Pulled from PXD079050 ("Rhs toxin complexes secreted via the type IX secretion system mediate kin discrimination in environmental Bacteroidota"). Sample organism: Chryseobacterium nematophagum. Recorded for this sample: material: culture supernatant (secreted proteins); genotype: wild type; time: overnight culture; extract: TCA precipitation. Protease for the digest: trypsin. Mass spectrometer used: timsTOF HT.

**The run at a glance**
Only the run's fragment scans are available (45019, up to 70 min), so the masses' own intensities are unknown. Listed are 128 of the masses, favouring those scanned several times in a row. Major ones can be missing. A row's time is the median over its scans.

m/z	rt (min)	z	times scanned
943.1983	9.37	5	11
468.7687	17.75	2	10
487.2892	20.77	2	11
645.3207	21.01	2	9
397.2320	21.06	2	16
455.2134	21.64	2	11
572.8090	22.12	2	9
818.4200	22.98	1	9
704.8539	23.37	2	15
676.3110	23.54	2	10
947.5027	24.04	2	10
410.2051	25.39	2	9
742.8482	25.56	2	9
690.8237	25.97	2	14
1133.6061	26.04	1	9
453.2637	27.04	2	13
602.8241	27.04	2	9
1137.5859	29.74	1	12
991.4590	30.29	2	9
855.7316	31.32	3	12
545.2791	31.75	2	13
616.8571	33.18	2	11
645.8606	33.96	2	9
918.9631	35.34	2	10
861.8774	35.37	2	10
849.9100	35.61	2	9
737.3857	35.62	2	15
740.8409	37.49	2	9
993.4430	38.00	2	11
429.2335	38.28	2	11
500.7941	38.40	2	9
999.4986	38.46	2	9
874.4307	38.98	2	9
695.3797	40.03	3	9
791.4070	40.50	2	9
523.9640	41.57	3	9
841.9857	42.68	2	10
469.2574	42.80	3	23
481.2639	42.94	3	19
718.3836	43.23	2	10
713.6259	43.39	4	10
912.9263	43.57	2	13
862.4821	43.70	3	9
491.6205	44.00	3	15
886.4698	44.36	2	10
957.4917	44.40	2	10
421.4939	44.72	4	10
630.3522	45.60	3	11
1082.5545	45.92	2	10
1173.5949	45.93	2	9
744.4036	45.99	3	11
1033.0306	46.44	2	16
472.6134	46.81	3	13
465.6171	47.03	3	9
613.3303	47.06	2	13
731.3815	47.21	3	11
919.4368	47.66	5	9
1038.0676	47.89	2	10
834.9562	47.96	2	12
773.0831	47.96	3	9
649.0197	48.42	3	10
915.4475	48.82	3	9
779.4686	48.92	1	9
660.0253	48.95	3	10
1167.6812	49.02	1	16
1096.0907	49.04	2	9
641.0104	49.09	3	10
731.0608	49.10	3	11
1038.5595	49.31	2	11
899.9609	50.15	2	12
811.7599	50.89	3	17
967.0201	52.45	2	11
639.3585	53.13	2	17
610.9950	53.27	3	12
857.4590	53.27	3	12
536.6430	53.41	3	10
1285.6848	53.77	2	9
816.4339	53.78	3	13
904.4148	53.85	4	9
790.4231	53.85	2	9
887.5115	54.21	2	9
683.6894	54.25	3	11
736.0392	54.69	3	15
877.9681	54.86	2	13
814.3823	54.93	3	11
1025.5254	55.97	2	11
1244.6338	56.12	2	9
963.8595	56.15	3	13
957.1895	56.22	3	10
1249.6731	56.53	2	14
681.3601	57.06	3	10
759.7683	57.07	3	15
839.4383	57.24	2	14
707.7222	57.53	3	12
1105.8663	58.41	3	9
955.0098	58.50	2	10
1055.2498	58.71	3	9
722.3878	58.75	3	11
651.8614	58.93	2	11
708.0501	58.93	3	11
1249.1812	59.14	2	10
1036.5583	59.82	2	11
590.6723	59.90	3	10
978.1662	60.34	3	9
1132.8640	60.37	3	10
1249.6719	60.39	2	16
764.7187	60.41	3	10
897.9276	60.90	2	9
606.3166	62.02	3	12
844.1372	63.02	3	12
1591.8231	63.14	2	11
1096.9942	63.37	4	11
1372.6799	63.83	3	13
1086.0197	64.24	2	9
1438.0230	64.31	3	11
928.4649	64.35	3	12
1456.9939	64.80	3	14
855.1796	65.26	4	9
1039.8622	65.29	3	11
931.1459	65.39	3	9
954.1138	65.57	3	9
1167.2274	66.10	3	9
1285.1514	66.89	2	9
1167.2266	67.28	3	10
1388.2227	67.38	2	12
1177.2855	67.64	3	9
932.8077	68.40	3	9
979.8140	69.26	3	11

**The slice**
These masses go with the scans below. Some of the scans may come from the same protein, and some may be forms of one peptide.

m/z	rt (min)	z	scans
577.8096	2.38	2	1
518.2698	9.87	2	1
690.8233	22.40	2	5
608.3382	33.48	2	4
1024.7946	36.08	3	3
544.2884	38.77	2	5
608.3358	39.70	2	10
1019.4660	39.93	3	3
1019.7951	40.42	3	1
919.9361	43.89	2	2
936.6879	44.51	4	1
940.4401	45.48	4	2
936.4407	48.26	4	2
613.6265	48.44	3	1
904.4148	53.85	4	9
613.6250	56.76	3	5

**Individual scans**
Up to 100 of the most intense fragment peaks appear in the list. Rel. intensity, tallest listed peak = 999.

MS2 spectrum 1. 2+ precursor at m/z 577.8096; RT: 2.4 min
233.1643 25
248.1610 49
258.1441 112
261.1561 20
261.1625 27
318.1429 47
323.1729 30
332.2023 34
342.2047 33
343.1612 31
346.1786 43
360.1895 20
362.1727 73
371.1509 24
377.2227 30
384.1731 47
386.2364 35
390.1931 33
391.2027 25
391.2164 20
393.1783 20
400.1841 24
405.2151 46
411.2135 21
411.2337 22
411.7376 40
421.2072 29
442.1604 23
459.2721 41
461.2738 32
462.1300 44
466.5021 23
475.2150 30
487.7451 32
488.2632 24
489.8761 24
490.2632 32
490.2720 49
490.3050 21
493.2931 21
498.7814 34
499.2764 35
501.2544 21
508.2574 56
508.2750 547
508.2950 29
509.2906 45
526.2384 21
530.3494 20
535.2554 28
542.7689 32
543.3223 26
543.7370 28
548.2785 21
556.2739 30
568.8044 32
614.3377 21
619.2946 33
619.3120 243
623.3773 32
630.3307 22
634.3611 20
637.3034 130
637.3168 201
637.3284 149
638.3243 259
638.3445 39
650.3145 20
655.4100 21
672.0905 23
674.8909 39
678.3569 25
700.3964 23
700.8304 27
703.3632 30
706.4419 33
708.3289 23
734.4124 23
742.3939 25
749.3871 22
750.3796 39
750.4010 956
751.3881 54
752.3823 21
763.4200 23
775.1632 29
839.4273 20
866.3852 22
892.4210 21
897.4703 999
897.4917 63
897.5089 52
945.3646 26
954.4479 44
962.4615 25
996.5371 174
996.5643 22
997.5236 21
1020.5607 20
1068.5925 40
First choice: SAVFIEPYTK - 99%
Protein: T9SS C-terminal target domain-containing protein (D1632_11050, A0A3M7LD22)
Fragment ions: y2 248.1610; b3 258.1441; PYT internal 362.1727; b4 405.2151; y4-H2O 490.2632; y4 508.2750; parent-H2O++ 568.8044; y5-H2O 619.3120; y5 637.3168; y6 750.4010; y7 897.4703; y8 996.5371

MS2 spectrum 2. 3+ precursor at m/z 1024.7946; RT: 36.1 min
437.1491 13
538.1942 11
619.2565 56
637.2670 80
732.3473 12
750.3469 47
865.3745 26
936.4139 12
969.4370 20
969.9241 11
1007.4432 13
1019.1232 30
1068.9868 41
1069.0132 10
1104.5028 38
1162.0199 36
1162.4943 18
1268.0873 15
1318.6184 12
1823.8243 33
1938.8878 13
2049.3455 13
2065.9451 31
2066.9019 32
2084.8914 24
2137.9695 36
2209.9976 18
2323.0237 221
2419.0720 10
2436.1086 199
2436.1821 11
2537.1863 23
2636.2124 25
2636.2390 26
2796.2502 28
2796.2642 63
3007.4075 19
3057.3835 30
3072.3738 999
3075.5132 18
First choice: FEC(+57.02)TVIDAAQNGVM(+15.99)DSSSRPNADDSTLR - 90%
Protein: T9SS C-terminal target domain-containing protein (D1632_11050, A0A3M7LD22)
Fragment ions: b3 437.1491; b4 538.1942; b5-H2O 619.2565; b5 637.2670; b6-H2O 732.3473; b6 750.3469; b7 865.3745; b8 936.4139; y18++ 969.4370; b9 1007.4432; parent-NH3+++ 1019.1232; y20++ 1068.9868; y21++ 1104.5028; y22++ 1162.0199; y24++ 1268.0873; y12 1318.6184; y17 1823.8243; y19 2065.9451; b19-H2O 2066.9019; b19 2084.8914; y22 2323.0237; y23-NH3 2419.0720; y23 2436.1086; y25 2636.2124; y26 2796.2502; parent 3072.3738

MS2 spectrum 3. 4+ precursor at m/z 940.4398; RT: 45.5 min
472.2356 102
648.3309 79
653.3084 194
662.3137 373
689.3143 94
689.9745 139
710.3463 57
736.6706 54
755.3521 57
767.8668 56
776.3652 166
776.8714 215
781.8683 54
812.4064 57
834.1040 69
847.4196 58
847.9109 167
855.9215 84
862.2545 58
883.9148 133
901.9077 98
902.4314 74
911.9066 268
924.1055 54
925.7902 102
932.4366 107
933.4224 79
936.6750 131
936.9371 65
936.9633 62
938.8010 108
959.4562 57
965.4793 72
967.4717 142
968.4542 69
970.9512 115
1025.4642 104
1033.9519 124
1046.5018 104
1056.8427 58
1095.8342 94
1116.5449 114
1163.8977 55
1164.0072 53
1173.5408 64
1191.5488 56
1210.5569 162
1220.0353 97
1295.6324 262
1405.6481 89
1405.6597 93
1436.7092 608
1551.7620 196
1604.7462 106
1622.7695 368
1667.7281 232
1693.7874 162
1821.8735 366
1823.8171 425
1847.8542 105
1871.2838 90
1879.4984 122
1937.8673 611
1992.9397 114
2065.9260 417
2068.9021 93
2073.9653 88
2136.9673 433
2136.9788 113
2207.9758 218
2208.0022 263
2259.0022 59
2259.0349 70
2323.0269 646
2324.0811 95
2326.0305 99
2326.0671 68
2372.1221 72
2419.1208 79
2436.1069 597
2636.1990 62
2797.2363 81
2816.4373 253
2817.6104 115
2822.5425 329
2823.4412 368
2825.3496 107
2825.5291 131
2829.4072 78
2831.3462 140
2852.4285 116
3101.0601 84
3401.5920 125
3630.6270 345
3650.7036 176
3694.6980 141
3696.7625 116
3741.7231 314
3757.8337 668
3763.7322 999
Against scan 2, this peptide measures about 686.37 Da heavier. Shared peaks include scan 2's y17, y19, y22, y23 and y25. Moved by the same mass: that scan's b6 to 1436.7092 (b12 here), b7 to 1551.7620 (b13 here), b8 to 1622.7695 (b14 here), b9 to 1693.7874 (b15 here).
First choice: KDDLSKFEC(+57.02)TVIDAAQNGVM(+15.99)DSSSRPNADDSTLR - 90%
Protein: T9SS C-terminal target domain-containing protein (D1632_11050, A0A3M7LD22)
Fragment ions: b4 472.2356; b11-H2O++ 653.3084; b11++ 662.3137; y19+++ 689.3143; b12-NH3++ 710.3463; y21+++ 736.6706; b13-NH3++ 767.8668; b13++ 776.3652; b13++ isotope 776.8714; b15++ 847.4196; y16++ 883.9148; b16-H2O++ 902.4314; b17-H2O++ 959.4562; b17++ 968.4542; b19++ 1046.5018; y13 1405.6597; b12 1436.7092; b13 1551.7620; b14-H2O 1604.7462; b14 1622.7695; y15 1667.7281; b15 1693.7874; b16 1821.8735; y17 1823.8171; y18 1937.8673; b18 1992.9397; y19 2065.9260; b19-H2O 2073.9653; y20 2136.9673; y21 2208.0022; y22-CH4SO 2259.0349; y22 2323.0269; y23-CH4SO 2372.1221; y23-NH3 2419.1208; y23 2436.1069; y25 2636.1990; y33 3630.6270

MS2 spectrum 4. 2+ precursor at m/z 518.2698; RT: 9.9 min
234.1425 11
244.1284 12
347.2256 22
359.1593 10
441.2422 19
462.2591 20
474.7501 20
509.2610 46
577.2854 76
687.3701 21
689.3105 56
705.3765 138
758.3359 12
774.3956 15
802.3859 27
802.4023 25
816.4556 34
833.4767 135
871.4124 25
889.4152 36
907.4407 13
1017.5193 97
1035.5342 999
First choice: SDKKDDLSK - 99%
Protein: T9SS C-terminal target domain-containing protein (D1632_11050, A0A3M7LD22)
Fragment ions: y2 234.1425; y3 347.2256; b4-H2O 441.2422; y4 462.2591; y8++ 474.7501; parent-H2O++ 509.2610; y5 577.2854; y6-H2O 687.3701; b6 689.3105; y6 705.3765; a7 774.3956; b7 802.4023; y7-NH3 816.4556; y7 833.4767; b8-H2O 871.4124; b8 889.4152; parent 1035.5342

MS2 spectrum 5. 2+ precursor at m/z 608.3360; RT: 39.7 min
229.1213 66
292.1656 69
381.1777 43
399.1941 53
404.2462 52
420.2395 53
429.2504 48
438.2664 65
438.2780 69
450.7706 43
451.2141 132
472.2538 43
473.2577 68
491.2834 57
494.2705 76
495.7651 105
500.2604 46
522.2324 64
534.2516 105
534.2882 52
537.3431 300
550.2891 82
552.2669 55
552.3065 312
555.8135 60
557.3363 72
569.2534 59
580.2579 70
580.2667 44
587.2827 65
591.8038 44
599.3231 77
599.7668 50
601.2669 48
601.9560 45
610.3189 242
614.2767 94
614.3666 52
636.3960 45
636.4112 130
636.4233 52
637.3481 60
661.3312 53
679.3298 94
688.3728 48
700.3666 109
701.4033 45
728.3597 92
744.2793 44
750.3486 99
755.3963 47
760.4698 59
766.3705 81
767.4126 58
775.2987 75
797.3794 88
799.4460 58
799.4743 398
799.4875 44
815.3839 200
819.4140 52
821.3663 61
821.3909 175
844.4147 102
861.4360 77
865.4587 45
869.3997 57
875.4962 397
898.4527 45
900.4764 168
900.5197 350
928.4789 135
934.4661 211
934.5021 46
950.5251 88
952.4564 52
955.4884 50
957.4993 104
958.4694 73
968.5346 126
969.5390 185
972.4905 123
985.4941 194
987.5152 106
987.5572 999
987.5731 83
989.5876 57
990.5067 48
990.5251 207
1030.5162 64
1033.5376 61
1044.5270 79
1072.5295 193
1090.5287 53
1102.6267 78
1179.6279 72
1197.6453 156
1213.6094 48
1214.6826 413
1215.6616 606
First choice: DLSTYVVYKK - 99%
Protein: T9SS C-terminal target domain-containing protein (D1632_11050, A0A3M7LD22)
Fragment ions: b2 229.1213; b4-H2O 399.1941; y3 438.2664; y7++ 450.7706; y8++ 494.2705; y4 537.3431; a5 552.2669; b5 580.2579; parent-H2O++ 599.3231; y5 636.4112; b6-H2O 661.3312; b6 679.3298; y6 799.4743; y7 900.5197; y8-H2O 969.5390; y8 987.5572; parent 1215.6616

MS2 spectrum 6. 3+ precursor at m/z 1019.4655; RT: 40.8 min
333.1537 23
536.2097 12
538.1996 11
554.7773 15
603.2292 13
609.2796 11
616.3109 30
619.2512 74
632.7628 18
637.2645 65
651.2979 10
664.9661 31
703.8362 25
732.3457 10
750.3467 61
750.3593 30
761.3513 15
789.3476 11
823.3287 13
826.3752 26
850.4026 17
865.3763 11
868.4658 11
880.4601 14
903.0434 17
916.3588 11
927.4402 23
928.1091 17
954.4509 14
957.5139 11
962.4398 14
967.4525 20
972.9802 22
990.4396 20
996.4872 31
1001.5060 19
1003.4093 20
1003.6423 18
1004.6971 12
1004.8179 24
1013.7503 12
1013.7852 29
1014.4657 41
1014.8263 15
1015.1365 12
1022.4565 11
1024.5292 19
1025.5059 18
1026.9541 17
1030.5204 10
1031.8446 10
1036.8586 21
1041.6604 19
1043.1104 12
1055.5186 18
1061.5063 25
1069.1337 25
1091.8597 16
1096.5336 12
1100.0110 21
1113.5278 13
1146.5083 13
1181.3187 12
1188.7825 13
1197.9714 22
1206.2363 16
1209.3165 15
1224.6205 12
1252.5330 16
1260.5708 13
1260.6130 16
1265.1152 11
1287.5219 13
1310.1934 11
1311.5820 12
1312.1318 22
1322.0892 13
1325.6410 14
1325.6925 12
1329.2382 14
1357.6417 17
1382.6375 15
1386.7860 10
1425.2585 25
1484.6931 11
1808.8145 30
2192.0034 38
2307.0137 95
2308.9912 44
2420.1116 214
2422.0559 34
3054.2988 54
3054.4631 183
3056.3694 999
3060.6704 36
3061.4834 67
Relative to scan 2, this peptide measures about 15.99 Da lighter. Shared peaks include that scan's b4, b5, b6 and b7. Shifted by that mass: that scan's y22 to 2307.0137, y23 to 2420.1116.
First choice: FEC(+57.02)TVIDAAQNGVMDSSSRPNADDSTLR - 60%
Protein: T9SS C-terminal target domain-containing protein (D1632_11050, A0A3M7LD22), if the peptide is right
Fragment ions: b4 538.1996; y11++ 616.3109; b5-H2O 619.2512; b5 637.2645; y12-NH3++ 651.2979; b6-H2O 732.3457; b6 750.3467; y15++ 826.3752; b7 865.3763; parent-NH3+++ 1013.7852; y21 2192.0034; y22 2307.0137; y23 2420.1116; parent 3056.3694

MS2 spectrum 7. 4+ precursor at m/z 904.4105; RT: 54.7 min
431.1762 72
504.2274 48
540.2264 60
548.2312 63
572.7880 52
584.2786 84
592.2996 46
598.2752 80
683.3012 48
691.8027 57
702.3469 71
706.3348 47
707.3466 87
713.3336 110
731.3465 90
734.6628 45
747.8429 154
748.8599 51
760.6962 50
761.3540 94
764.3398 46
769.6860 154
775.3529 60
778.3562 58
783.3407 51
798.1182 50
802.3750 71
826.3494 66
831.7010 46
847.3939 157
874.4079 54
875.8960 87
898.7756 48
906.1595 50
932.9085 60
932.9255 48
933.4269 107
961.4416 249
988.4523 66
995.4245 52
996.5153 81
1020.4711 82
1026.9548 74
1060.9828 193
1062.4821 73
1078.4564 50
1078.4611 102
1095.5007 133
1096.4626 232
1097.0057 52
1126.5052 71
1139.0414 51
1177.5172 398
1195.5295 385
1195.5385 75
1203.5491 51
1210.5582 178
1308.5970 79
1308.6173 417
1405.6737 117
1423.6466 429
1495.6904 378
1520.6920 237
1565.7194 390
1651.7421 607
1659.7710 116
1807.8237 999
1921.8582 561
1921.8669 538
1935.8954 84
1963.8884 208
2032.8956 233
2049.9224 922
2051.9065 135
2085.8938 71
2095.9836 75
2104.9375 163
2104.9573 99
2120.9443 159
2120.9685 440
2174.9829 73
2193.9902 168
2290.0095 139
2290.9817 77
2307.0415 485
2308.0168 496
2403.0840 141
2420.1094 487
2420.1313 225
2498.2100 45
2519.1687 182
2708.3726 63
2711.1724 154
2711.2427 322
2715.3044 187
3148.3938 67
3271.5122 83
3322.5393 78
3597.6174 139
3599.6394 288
First choice: DDLSKFEC(+57.02)TVIDAAQNGVMDSSSRPNADDSTLR - 99%
Protein: T9SS C-terminal target domain-containing protein (D1632_11050, A0A3M7LD22)
Fragment ions: b4 431.1762; b9-NH3++ 540.2264; y10++ 572.7880; y16+++ 584.2786; b10++ 598.2752; b6 706.3348; y21+++ 731.3465; b13++ 747.8429; y22+++ 769.6860; b15++ 847.3939; y16++ 875.8960; b17++ 932.9255; y18++ 961.4416; y9 988.4523; b8 995.4245; y20++ 1060.9828; b9-H2O 1078.4564; b9 1096.4626; b10-H2O 1177.5172; b10 1195.5295; y23++ 1210.5582; b11 1308.6173; y13 1405.6737; b12 1423.6466; y14 1520.6920; b14 1565.7194; y15 1651.7421; b16 1807.8237; y18 1921.8669; b18 1963.8884; y19-NH3 2032.8956; y19 2049.9224; y20 2120.9685; y21-NH3 2174.9829; y22-NH3 2290.0095; y22 2307.0415; y23-NH3 2403.0840; y23 2420.1094; y24 2519.1687; y30 3271.5122

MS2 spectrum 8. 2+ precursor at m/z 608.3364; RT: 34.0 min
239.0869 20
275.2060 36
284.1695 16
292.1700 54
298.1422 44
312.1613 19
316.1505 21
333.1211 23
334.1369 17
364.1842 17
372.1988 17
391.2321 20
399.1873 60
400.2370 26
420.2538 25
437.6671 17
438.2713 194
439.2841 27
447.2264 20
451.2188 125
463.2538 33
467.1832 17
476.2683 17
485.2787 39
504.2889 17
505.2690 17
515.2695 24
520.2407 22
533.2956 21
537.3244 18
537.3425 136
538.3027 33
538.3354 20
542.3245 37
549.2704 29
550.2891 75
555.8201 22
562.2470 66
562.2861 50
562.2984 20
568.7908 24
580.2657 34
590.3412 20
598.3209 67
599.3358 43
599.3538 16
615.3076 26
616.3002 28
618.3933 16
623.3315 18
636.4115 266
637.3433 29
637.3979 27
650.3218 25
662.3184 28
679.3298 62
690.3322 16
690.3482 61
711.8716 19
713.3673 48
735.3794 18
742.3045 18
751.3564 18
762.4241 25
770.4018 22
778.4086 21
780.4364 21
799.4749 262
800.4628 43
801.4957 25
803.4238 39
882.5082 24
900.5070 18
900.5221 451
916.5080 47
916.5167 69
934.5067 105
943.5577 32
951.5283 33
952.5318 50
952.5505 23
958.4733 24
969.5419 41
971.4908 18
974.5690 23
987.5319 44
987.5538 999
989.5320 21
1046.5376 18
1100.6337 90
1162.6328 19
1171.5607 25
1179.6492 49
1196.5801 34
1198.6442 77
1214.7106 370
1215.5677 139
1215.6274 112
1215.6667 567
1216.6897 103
Same precursor as scan 5, but 6 min earlier. Shared peaks include that scan's b5, b6, y3, y4, y5, y6, y7 and y8.
First choice: DLSTYVVYKK - 99%
Protein: T9SS C-terminal target domain-containing protein (D1632_11050, A0A3M7LD22)
Fragment ions: y2 275.2060; b3-H2O 298.1422; b3 316.1505; VYK internal 391.2321; b4-H2O 399.1873; y6++ 400.2370; y3 438.2713; STYV internal 451.2188; TYVV internal 463.2538; y8-H2O++ 485.2787; y4 537.3425; b5-H2O 562.2470; b5 580.2657; parent-H2O++ 599.3358; y5 636.4115; b6 679.3298; b7 778.4086; y6 799.4749; y7-H2O 882.5082; y7 900.5221; y8-H2O 969.5419; y8 987.5538; y9 1100.6337; parent 1215.6667

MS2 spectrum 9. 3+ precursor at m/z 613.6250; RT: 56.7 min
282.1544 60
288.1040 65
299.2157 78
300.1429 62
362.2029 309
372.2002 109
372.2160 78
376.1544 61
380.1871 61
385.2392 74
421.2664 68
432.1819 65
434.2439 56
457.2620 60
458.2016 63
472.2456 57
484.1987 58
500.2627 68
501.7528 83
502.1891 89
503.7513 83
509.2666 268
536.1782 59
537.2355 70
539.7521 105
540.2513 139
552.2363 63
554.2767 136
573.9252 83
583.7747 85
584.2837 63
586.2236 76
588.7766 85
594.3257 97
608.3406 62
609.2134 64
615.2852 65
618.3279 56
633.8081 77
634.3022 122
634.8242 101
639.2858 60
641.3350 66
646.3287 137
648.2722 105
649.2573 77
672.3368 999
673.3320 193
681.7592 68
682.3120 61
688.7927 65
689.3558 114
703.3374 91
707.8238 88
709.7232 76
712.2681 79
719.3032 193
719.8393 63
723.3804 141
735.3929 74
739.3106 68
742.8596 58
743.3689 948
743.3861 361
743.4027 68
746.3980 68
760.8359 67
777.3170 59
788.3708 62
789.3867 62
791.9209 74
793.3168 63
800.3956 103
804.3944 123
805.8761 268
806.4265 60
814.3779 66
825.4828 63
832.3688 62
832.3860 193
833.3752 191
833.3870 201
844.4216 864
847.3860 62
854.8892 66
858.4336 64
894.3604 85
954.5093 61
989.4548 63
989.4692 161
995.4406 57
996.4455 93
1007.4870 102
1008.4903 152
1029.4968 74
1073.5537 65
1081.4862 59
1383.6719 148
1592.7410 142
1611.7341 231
First choice: LALSC(+57.02)TGEYTAYFGGTK - 99%
Protein: T9SS C-terminal target domain-containing protein (D1632_11050, A0A3M7LD22)
Fragment ions: y4 362.2029; b4 385.2392; y5 509.2666; a6 618.3279; y12-NH3++ 639.2858; b6 646.3287; y6 672.3368; b7 703.3374; y13-NH3++ 719.3032; y7 743.3689; a8 804.3944; b8-H2O 814.3779; b8 832.3860; b8 isotope 833.3870; y8 844.4216; y16-NH3++ 854.8892; y9-H2O 989.4692; b9 995.4406; y9 1007.4870

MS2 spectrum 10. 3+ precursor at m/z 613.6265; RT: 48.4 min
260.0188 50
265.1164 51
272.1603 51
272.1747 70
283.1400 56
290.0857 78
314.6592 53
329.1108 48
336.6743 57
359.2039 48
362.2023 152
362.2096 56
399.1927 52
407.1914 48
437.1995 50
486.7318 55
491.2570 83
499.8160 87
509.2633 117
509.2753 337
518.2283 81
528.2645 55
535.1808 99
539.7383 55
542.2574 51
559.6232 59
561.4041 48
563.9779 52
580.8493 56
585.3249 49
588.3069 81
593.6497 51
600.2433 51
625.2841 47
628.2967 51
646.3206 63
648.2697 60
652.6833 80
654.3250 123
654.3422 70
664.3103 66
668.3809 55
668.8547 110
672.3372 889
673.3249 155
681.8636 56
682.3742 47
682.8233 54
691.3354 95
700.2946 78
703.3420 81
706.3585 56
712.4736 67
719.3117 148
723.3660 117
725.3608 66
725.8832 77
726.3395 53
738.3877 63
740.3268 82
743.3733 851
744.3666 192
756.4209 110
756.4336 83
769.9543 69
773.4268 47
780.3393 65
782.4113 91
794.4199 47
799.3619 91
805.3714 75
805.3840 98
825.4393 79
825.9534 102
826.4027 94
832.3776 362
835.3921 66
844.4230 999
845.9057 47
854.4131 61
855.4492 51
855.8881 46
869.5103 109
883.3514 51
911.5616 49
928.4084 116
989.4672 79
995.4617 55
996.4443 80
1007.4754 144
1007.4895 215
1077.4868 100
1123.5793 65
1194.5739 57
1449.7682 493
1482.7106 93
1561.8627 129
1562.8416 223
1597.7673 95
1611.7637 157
Same precursor as scan 9, but 8 min earlier. The peaks in common include scan 9's b8, b9, y4, y5, y6, y7, y8 and y9.
First choice: LALSC(+57.02)TGEYTAYFGGTK - 99%
Protein: T9SS C-terminal target domain-containing protein (D1632_11050, A0A3M7LD22)
Fragment ions: ALS internal 272.1603; y6++ 336.6743; y4 362.2023; y5-H2O 491.2570; y5 509.2753; b6 646.3206; y6-H2O 654.3250; y6 672.3372; b7 703.3420; y13-NH3++ 719.3117; y7-H2O 725.3608; y7-NH3 726.3395; y7 743.3733; y8-H2O 826.4027; b8 832.3776; y8 844.4230; y9-H2O 989.4672; b9 995.4617; y9 1007.4895

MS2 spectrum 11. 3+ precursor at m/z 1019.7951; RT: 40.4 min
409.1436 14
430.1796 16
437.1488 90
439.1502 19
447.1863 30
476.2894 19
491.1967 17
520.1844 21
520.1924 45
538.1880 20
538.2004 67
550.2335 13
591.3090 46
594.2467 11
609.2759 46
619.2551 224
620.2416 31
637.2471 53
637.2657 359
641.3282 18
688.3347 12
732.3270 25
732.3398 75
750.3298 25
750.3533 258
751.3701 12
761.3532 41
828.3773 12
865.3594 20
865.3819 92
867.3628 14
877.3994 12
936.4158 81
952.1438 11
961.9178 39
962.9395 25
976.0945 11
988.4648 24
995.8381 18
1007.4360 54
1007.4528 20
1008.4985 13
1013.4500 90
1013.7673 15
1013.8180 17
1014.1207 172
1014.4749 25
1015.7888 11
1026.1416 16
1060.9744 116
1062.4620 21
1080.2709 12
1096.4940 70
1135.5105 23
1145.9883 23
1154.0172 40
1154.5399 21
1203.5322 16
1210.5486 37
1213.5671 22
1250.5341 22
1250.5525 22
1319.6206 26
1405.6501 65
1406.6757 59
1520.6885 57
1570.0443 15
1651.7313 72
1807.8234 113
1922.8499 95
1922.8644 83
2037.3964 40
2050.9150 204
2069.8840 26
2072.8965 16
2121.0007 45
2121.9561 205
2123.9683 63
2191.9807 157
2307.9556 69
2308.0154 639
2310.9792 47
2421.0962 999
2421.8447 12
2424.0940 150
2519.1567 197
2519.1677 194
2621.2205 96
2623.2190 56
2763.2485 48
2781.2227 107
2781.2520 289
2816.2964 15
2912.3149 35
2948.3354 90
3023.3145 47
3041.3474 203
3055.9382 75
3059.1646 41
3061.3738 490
Compared with scan 2, the neutral mass is about 15.00 Da lighter. The peaks in common include scan 2's b3, b4, b5, b6, b7, b8 and b9. Moved by the same mass, divided by the ion's charge: that scan's b19 to 2069.8840, y18++ to 961.9178, y19 to 2050.9150, y22 to 2308.0154, y23 to 2421.0962.
First choice: FEC(+57.02)TVIDAAQN(+0.98)GVMDSSSRPNADDSTLR - 85% / FEC(+57.02)TVIDAAQNGVMDSSSRPNADDSTLR isolated at M+1 - 15%
Protein: T9SS C-terminal target domain-containing protein (D1632_11050, A0A3M7LD22)
Fragment ions (top candidate): b3 437.1488; y4 476.2894; b4-H2O 520.1844; b4 538.2004; y5 591.3090; b5-H2O 619.2551; b5 637.2657; y6-H2O 688.3347; b6-H2O 732.3398; b6 750.3533; b7 865.3819; b8 936.4158; y18++ 961.9178; y9 988.4648; b9 1007.4528; parent-NH3+++ 1014.1207; b10 1135.5105; y22-NH3++ 1145.9883; b11 1250.5341; y13 1405.6501; y14 1520.6885; y15 1651.7313; y17 1807.8234; y18 1922.8499; y19 2050.9150; b19 2069.8840; y20 2121.9561; y22 2308.0154; y23 2421.0962; y25 2621.2205; y26-H2O 2763.2485; y26 2781.2520

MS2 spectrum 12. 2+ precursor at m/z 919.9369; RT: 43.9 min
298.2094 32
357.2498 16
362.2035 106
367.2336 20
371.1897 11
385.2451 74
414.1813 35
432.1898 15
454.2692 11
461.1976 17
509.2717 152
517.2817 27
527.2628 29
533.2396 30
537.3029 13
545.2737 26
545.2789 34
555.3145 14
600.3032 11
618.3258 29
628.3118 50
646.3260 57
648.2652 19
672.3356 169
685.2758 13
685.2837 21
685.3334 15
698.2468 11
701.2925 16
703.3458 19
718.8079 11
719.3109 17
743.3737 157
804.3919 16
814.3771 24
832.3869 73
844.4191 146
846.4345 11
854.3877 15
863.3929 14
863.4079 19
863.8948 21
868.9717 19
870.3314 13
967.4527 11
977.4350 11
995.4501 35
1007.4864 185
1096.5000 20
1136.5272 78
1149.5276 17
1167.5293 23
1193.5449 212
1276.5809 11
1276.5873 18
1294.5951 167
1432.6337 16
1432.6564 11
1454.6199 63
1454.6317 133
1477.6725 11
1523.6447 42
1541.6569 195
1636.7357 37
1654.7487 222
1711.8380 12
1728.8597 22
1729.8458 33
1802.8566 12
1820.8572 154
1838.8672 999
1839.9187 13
The same neutral mass as scan 10, in a different charge state, but 5 min earlier. Recurring here: scan 10's b8, b9, y4, y5, y6, y7, y8 and y9.
First choice: LALSC(+57.02)TGEYTAYFGGTK - 99%
Protein: T9SS C-terminal target domain-containing protein (D1632_11050, A0A3M7LD22)
Fragment ions: b3 298.2094; a4 357.2498; y4 362.2035; b4-H2O 367.2336; b4 385.2451; ALSC(+57.02) internal 432.1898; y5 509.2717; a5 517.2817; b5-H2O 527.2628; b5 545.2737; a6 618.3258; b6-H2O 628.3118; b6 646.3260; y6 672.3356; b7-H2O 685.3334; b7 703.3458; y13-H2O++ 718.8079; y13-NH3++ 719.3109; y7 743.3737; a8 804.3919; b8-H2O 814.3771; b8 832.3869; y8 844.4191; y16-H2O++ 854.3877; y16++ 863.3929; y16++ isotope 863.8948; a9 967.4527; b9-H2O 977.4350; b9 995.4501; y9 1007.4864; b10 1096.5000; y10 1136.5272; b11-H2O 1149.5276; b11 1167.5293; y11 1193.5449; y12-H2O 1276.5873; y12 1294.5951; y13 1454.6199; b13 1477.6725; y14-H2O 1523.6447; y14 1541.6569; y15-H2O 1636.7357; y15 1654.7487; parent 1838.8672

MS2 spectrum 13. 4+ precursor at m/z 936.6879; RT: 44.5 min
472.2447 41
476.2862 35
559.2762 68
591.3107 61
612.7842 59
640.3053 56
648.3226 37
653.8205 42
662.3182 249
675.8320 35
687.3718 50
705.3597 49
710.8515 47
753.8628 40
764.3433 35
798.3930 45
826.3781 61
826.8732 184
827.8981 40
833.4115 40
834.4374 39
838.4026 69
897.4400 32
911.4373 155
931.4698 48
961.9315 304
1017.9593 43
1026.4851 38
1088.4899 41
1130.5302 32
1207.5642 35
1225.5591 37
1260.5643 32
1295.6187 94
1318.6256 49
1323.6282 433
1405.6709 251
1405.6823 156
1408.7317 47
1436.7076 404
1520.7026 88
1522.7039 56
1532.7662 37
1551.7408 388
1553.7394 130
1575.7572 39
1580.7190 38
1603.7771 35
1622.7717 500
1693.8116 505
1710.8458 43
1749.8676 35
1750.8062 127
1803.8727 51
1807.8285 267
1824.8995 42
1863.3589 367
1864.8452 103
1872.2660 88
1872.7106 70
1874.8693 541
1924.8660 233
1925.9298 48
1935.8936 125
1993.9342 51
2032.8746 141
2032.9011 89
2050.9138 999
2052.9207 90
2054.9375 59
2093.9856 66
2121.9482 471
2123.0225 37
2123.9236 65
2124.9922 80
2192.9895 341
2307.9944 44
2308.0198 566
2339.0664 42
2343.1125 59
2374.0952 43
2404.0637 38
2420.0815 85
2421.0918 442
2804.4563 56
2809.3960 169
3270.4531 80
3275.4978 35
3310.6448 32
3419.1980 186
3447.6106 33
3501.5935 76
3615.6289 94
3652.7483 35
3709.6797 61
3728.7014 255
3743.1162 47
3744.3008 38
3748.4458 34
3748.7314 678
Relative to scan 11, this peptide measures about 686.36 Da heavier. The peaks in common include scan 11's y13, y14, y17, y18++, y19, y20, y22 and y23. Moved by the same mass: that scan's b5 to 1323.6282 (b11 here), b6 to 1436.7076 (b12 here), b7 to 1551.7408 (b13 here), b8 to 1622.7717 (b14 here), b9 to 1693.8116 (b15 here).
First choice: KDDLSKFEC(+57.02)TVIDAAQN(+0.98)GVMDSSSRPNADDSTLR - 95%
Protein: T9SS C-terminal target domain-containing protein (D1632_11050, A0A3M7LD22)
Fragment ions: b4 472.2447; y4 476.2862; b5 559.2762; y5 591.3107; b10++ 612.7842; b11++ 662.3182; b6 687.3718; y15++ 826.3781; b7 834.4374; b15-H2O++ 838.4026; b16++ 911.4373; y18++ 961.9315; y21-NH3++ 1088.4899; y12 1318.6256; b11 1323.6282; y13 1405.6709; b12 1436.7076; y14 1520.7026; b13 1551.7408; b14 1622.7717; b15 1693.8116; y16 1750.8062; b16-H2O 1803.8727; y17 1807.8285; b18 1993.9342; y19-H2O 2032.9011; y19 2050.9138; y20 2121.9482; y21 2192.9895; y22 2308.0198; b21 2339.0664; y23-NH3 2404.0637; y23 2421.0918; y33 3615.6289

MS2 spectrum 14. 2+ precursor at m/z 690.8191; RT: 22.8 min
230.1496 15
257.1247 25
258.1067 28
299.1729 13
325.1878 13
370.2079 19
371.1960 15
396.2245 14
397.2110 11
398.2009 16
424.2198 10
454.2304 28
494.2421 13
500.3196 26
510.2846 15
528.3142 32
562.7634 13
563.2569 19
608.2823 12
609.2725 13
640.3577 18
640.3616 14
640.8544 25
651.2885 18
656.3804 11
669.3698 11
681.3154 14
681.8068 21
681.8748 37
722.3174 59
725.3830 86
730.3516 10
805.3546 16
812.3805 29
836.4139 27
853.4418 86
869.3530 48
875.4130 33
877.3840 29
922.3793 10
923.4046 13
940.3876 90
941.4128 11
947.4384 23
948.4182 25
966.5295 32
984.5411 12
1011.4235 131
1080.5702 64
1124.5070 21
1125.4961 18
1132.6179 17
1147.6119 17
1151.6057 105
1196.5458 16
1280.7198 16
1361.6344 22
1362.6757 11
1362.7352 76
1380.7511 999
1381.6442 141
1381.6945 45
First choice: ANALAAM(+15.99)NNSMTR - 99%
Protein: T9SS C-terminal target domain-containing protein (D1632_11050, A0A3M7LD22)
Fragment ions: b3 257.1247; b4 370.2079; b5-NH3 424.2198; y4 494.2421; y10++ 562.7634; y5 608.2823; parent-H2O++ 681.8068; y6 722.3174; y7-CH4SO 805.3546; y7 869.3530; y8-H2O 922.3793; y8 940.3876; y9 1011.4235; y10 1124.5070
Likely interfering peptide: TKANIQGTLGYSK [z=2] - b2 230.1496; y4 454.2304; b5 528.3142; y7 725.3830; y8 853.4418; b10 984.5411; y10 1080.5702; b11 1147.6119; y11 1151.6057

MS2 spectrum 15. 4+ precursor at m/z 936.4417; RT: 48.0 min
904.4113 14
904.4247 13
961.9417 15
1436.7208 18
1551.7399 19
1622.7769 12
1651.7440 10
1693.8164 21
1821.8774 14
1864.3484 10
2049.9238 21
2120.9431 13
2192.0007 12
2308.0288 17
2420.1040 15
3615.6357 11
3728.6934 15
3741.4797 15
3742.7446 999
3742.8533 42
Against scan 13, the neutral mass is about 0.98 Da lighter. The peaks in common include that scan's b12, b13, b14 and b15. Shifted by that mass: that scan's y19 to 2049.9238, y20 to 2120.9431, y21 to 2192.0007, y23 to 2420.1040.
First choice: KDDLSKFEC(+57.02)TVIDAAQNGVMDSSSRPNADDSTLR - 60%
Protein: T9SS C-terminal target domain-containing protein (D1632_11050, A0A3M7LD22), if the peptide is right
Fragment ions: y17++ 904.4113; b12 1436.7208; b13 1551.7399; b14 1622.7769; y15 1651.7440; b15 1693.8164; b16 1821.8774; y19 2049.9238; y20 2120.9431; y21 2192.0007; y23 2420.1040; parent 3742.7446

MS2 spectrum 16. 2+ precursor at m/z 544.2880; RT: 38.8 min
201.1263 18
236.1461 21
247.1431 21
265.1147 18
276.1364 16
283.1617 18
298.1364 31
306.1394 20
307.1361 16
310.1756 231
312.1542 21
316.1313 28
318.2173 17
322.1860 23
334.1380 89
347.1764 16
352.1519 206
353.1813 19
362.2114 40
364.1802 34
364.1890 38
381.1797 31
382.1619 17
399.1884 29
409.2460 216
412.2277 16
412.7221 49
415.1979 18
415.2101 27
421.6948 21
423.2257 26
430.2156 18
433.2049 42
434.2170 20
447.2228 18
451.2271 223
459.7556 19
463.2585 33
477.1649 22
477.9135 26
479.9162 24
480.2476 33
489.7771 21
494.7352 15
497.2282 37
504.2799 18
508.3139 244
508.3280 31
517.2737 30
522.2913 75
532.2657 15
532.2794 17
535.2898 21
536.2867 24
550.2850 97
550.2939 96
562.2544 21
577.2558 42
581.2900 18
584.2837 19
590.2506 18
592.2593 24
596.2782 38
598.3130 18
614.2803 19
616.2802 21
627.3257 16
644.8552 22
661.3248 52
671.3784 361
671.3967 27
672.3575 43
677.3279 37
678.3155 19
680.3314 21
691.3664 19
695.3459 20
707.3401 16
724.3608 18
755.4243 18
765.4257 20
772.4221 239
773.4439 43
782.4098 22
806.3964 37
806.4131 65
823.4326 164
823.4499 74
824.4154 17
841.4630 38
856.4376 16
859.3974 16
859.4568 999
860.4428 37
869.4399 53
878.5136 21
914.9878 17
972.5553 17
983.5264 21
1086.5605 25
Against scan 5, the neutral mass is about 128.10 Da lighter. Shifted by that mass: that scan's y3 to 310.1756 (y2 here), y4 to 409.2460 (y3 here), y5 to 508.3139 (y4 here), y6 to 671.3784 (y5 here), y7 to 772.4221 (y6 here).
First choice: DLSTYVVYK - 99%
Protein: T9SS C-terminal target domain-containing protein (D1632_11050, A0A3M7LD22)
Fragment ions: a2 201.1263; b3-H2O 298.1364; y2 310.1756; STY-H2O internal 334.1380; STY internal 352.1519; TYV internal 364.1890; b4-H2O 399.1884; y3 409.2460; TYVV internal 463.2585; y4 508.3139; parent-H2O++ 535.2898; b5-H2O 562.2544; b6-H2O 661.3248; y5 671.3784; y6 772.4221; y7 859.4568

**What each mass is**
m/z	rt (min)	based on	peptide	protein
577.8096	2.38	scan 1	SAVFIEPYTK	T9SS C-terminal target domain-containing protein (A0A3M7LD22)
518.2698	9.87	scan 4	SDKKDDLSK	T9SS C-terminal target domain-containing protein (A0A3M7LD22)
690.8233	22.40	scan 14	ANALAAM(+15.99)NNSMTR	T9SS C-terminal target domain-containing protein (A0A3M7LD22)
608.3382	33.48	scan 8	DLSTYVVYKK	T9SS C-terminal target domain-containing protein (A0A3M7LD22)
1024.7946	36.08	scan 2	FEC(+57.02)TVIDAAQNGVM(+15.99)DSSSRPNADDSTLR	T9SS C-terminal target domain-containing protein (A0A3M7LD22)
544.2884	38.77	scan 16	DLSTYVVYK	T9SS C-terminal target domain-containing protein (A0A3M7LD22)
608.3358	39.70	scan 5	DLSTYVVYKK	T9SS C-terminal target domain-containing protein (A0A3M7LD22)
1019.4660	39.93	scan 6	FEC(+57.02)TVIDAAQNGVMDSSSRPNADDSTLR (uncertain)	T9SS C-terminal target domain-containing protein (A0A3M7LD22), if the peptide is right
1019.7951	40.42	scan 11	FEC(+57.02)TVIDAAQN(+0.98)GVMDSSSRPNADDSTLR	T9SS C-terminal target domain-containing protein (A0A3M7LD22)
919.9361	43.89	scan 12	LALSC(+57.02)TGEYTAYFGGTK	T9SS C-terminal target domain-containing protein (A0A3M7LD22)
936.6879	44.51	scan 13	KDDLSKFEC(+57.02)TVIDAAQN(+0.98)GVMDSSSRPNADDSTLR	T9SS C-terminal target domain-containing protein (A0A3M7LD22)
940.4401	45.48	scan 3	KDDLSKFEC(+57.02)TVIDAAQNGVM(+15.99)DSSSRPNADDSTLR	T9SS C-terminal target domain-containing protein (A0A3M7LD22)
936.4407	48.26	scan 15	KDDLSKFEC(+57.02)TVIDAAQNGVMDSSSRPNADDSTLR (uncertain)	T9SS C-terminal target domain-containing protein (A0A3M7LD22), if the peptide is right
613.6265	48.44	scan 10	LALSC(+57.02)TGEYTAYFGGTK	T9SS C-terminal target domain-containing protein (A0A3M7LD22)
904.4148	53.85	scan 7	DDLSKFEC(+57.02)TVIDAAQNGVMDSSSRPNADDSTLR	T9SS C-terminal target domain-containing protein (A0A3M7LD22)
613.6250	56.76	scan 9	LALSC(+57.02)TGEYTAYFGGTK	T9SS C-terminal target domain-containing protein (A0A3M7LD22)

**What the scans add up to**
- Scans 1, 2, 3, 4, 5, 7, 8, 9, 10, 11, 12, 13, 14 and 16: 9 peptides of T9SS C-terminal target domain-containing protein (D1632_11050, A0A3M7LD22). These scans cover residues 142-198 and 202-231 of its 975 residues. Scans 6 and 15 may belong here too.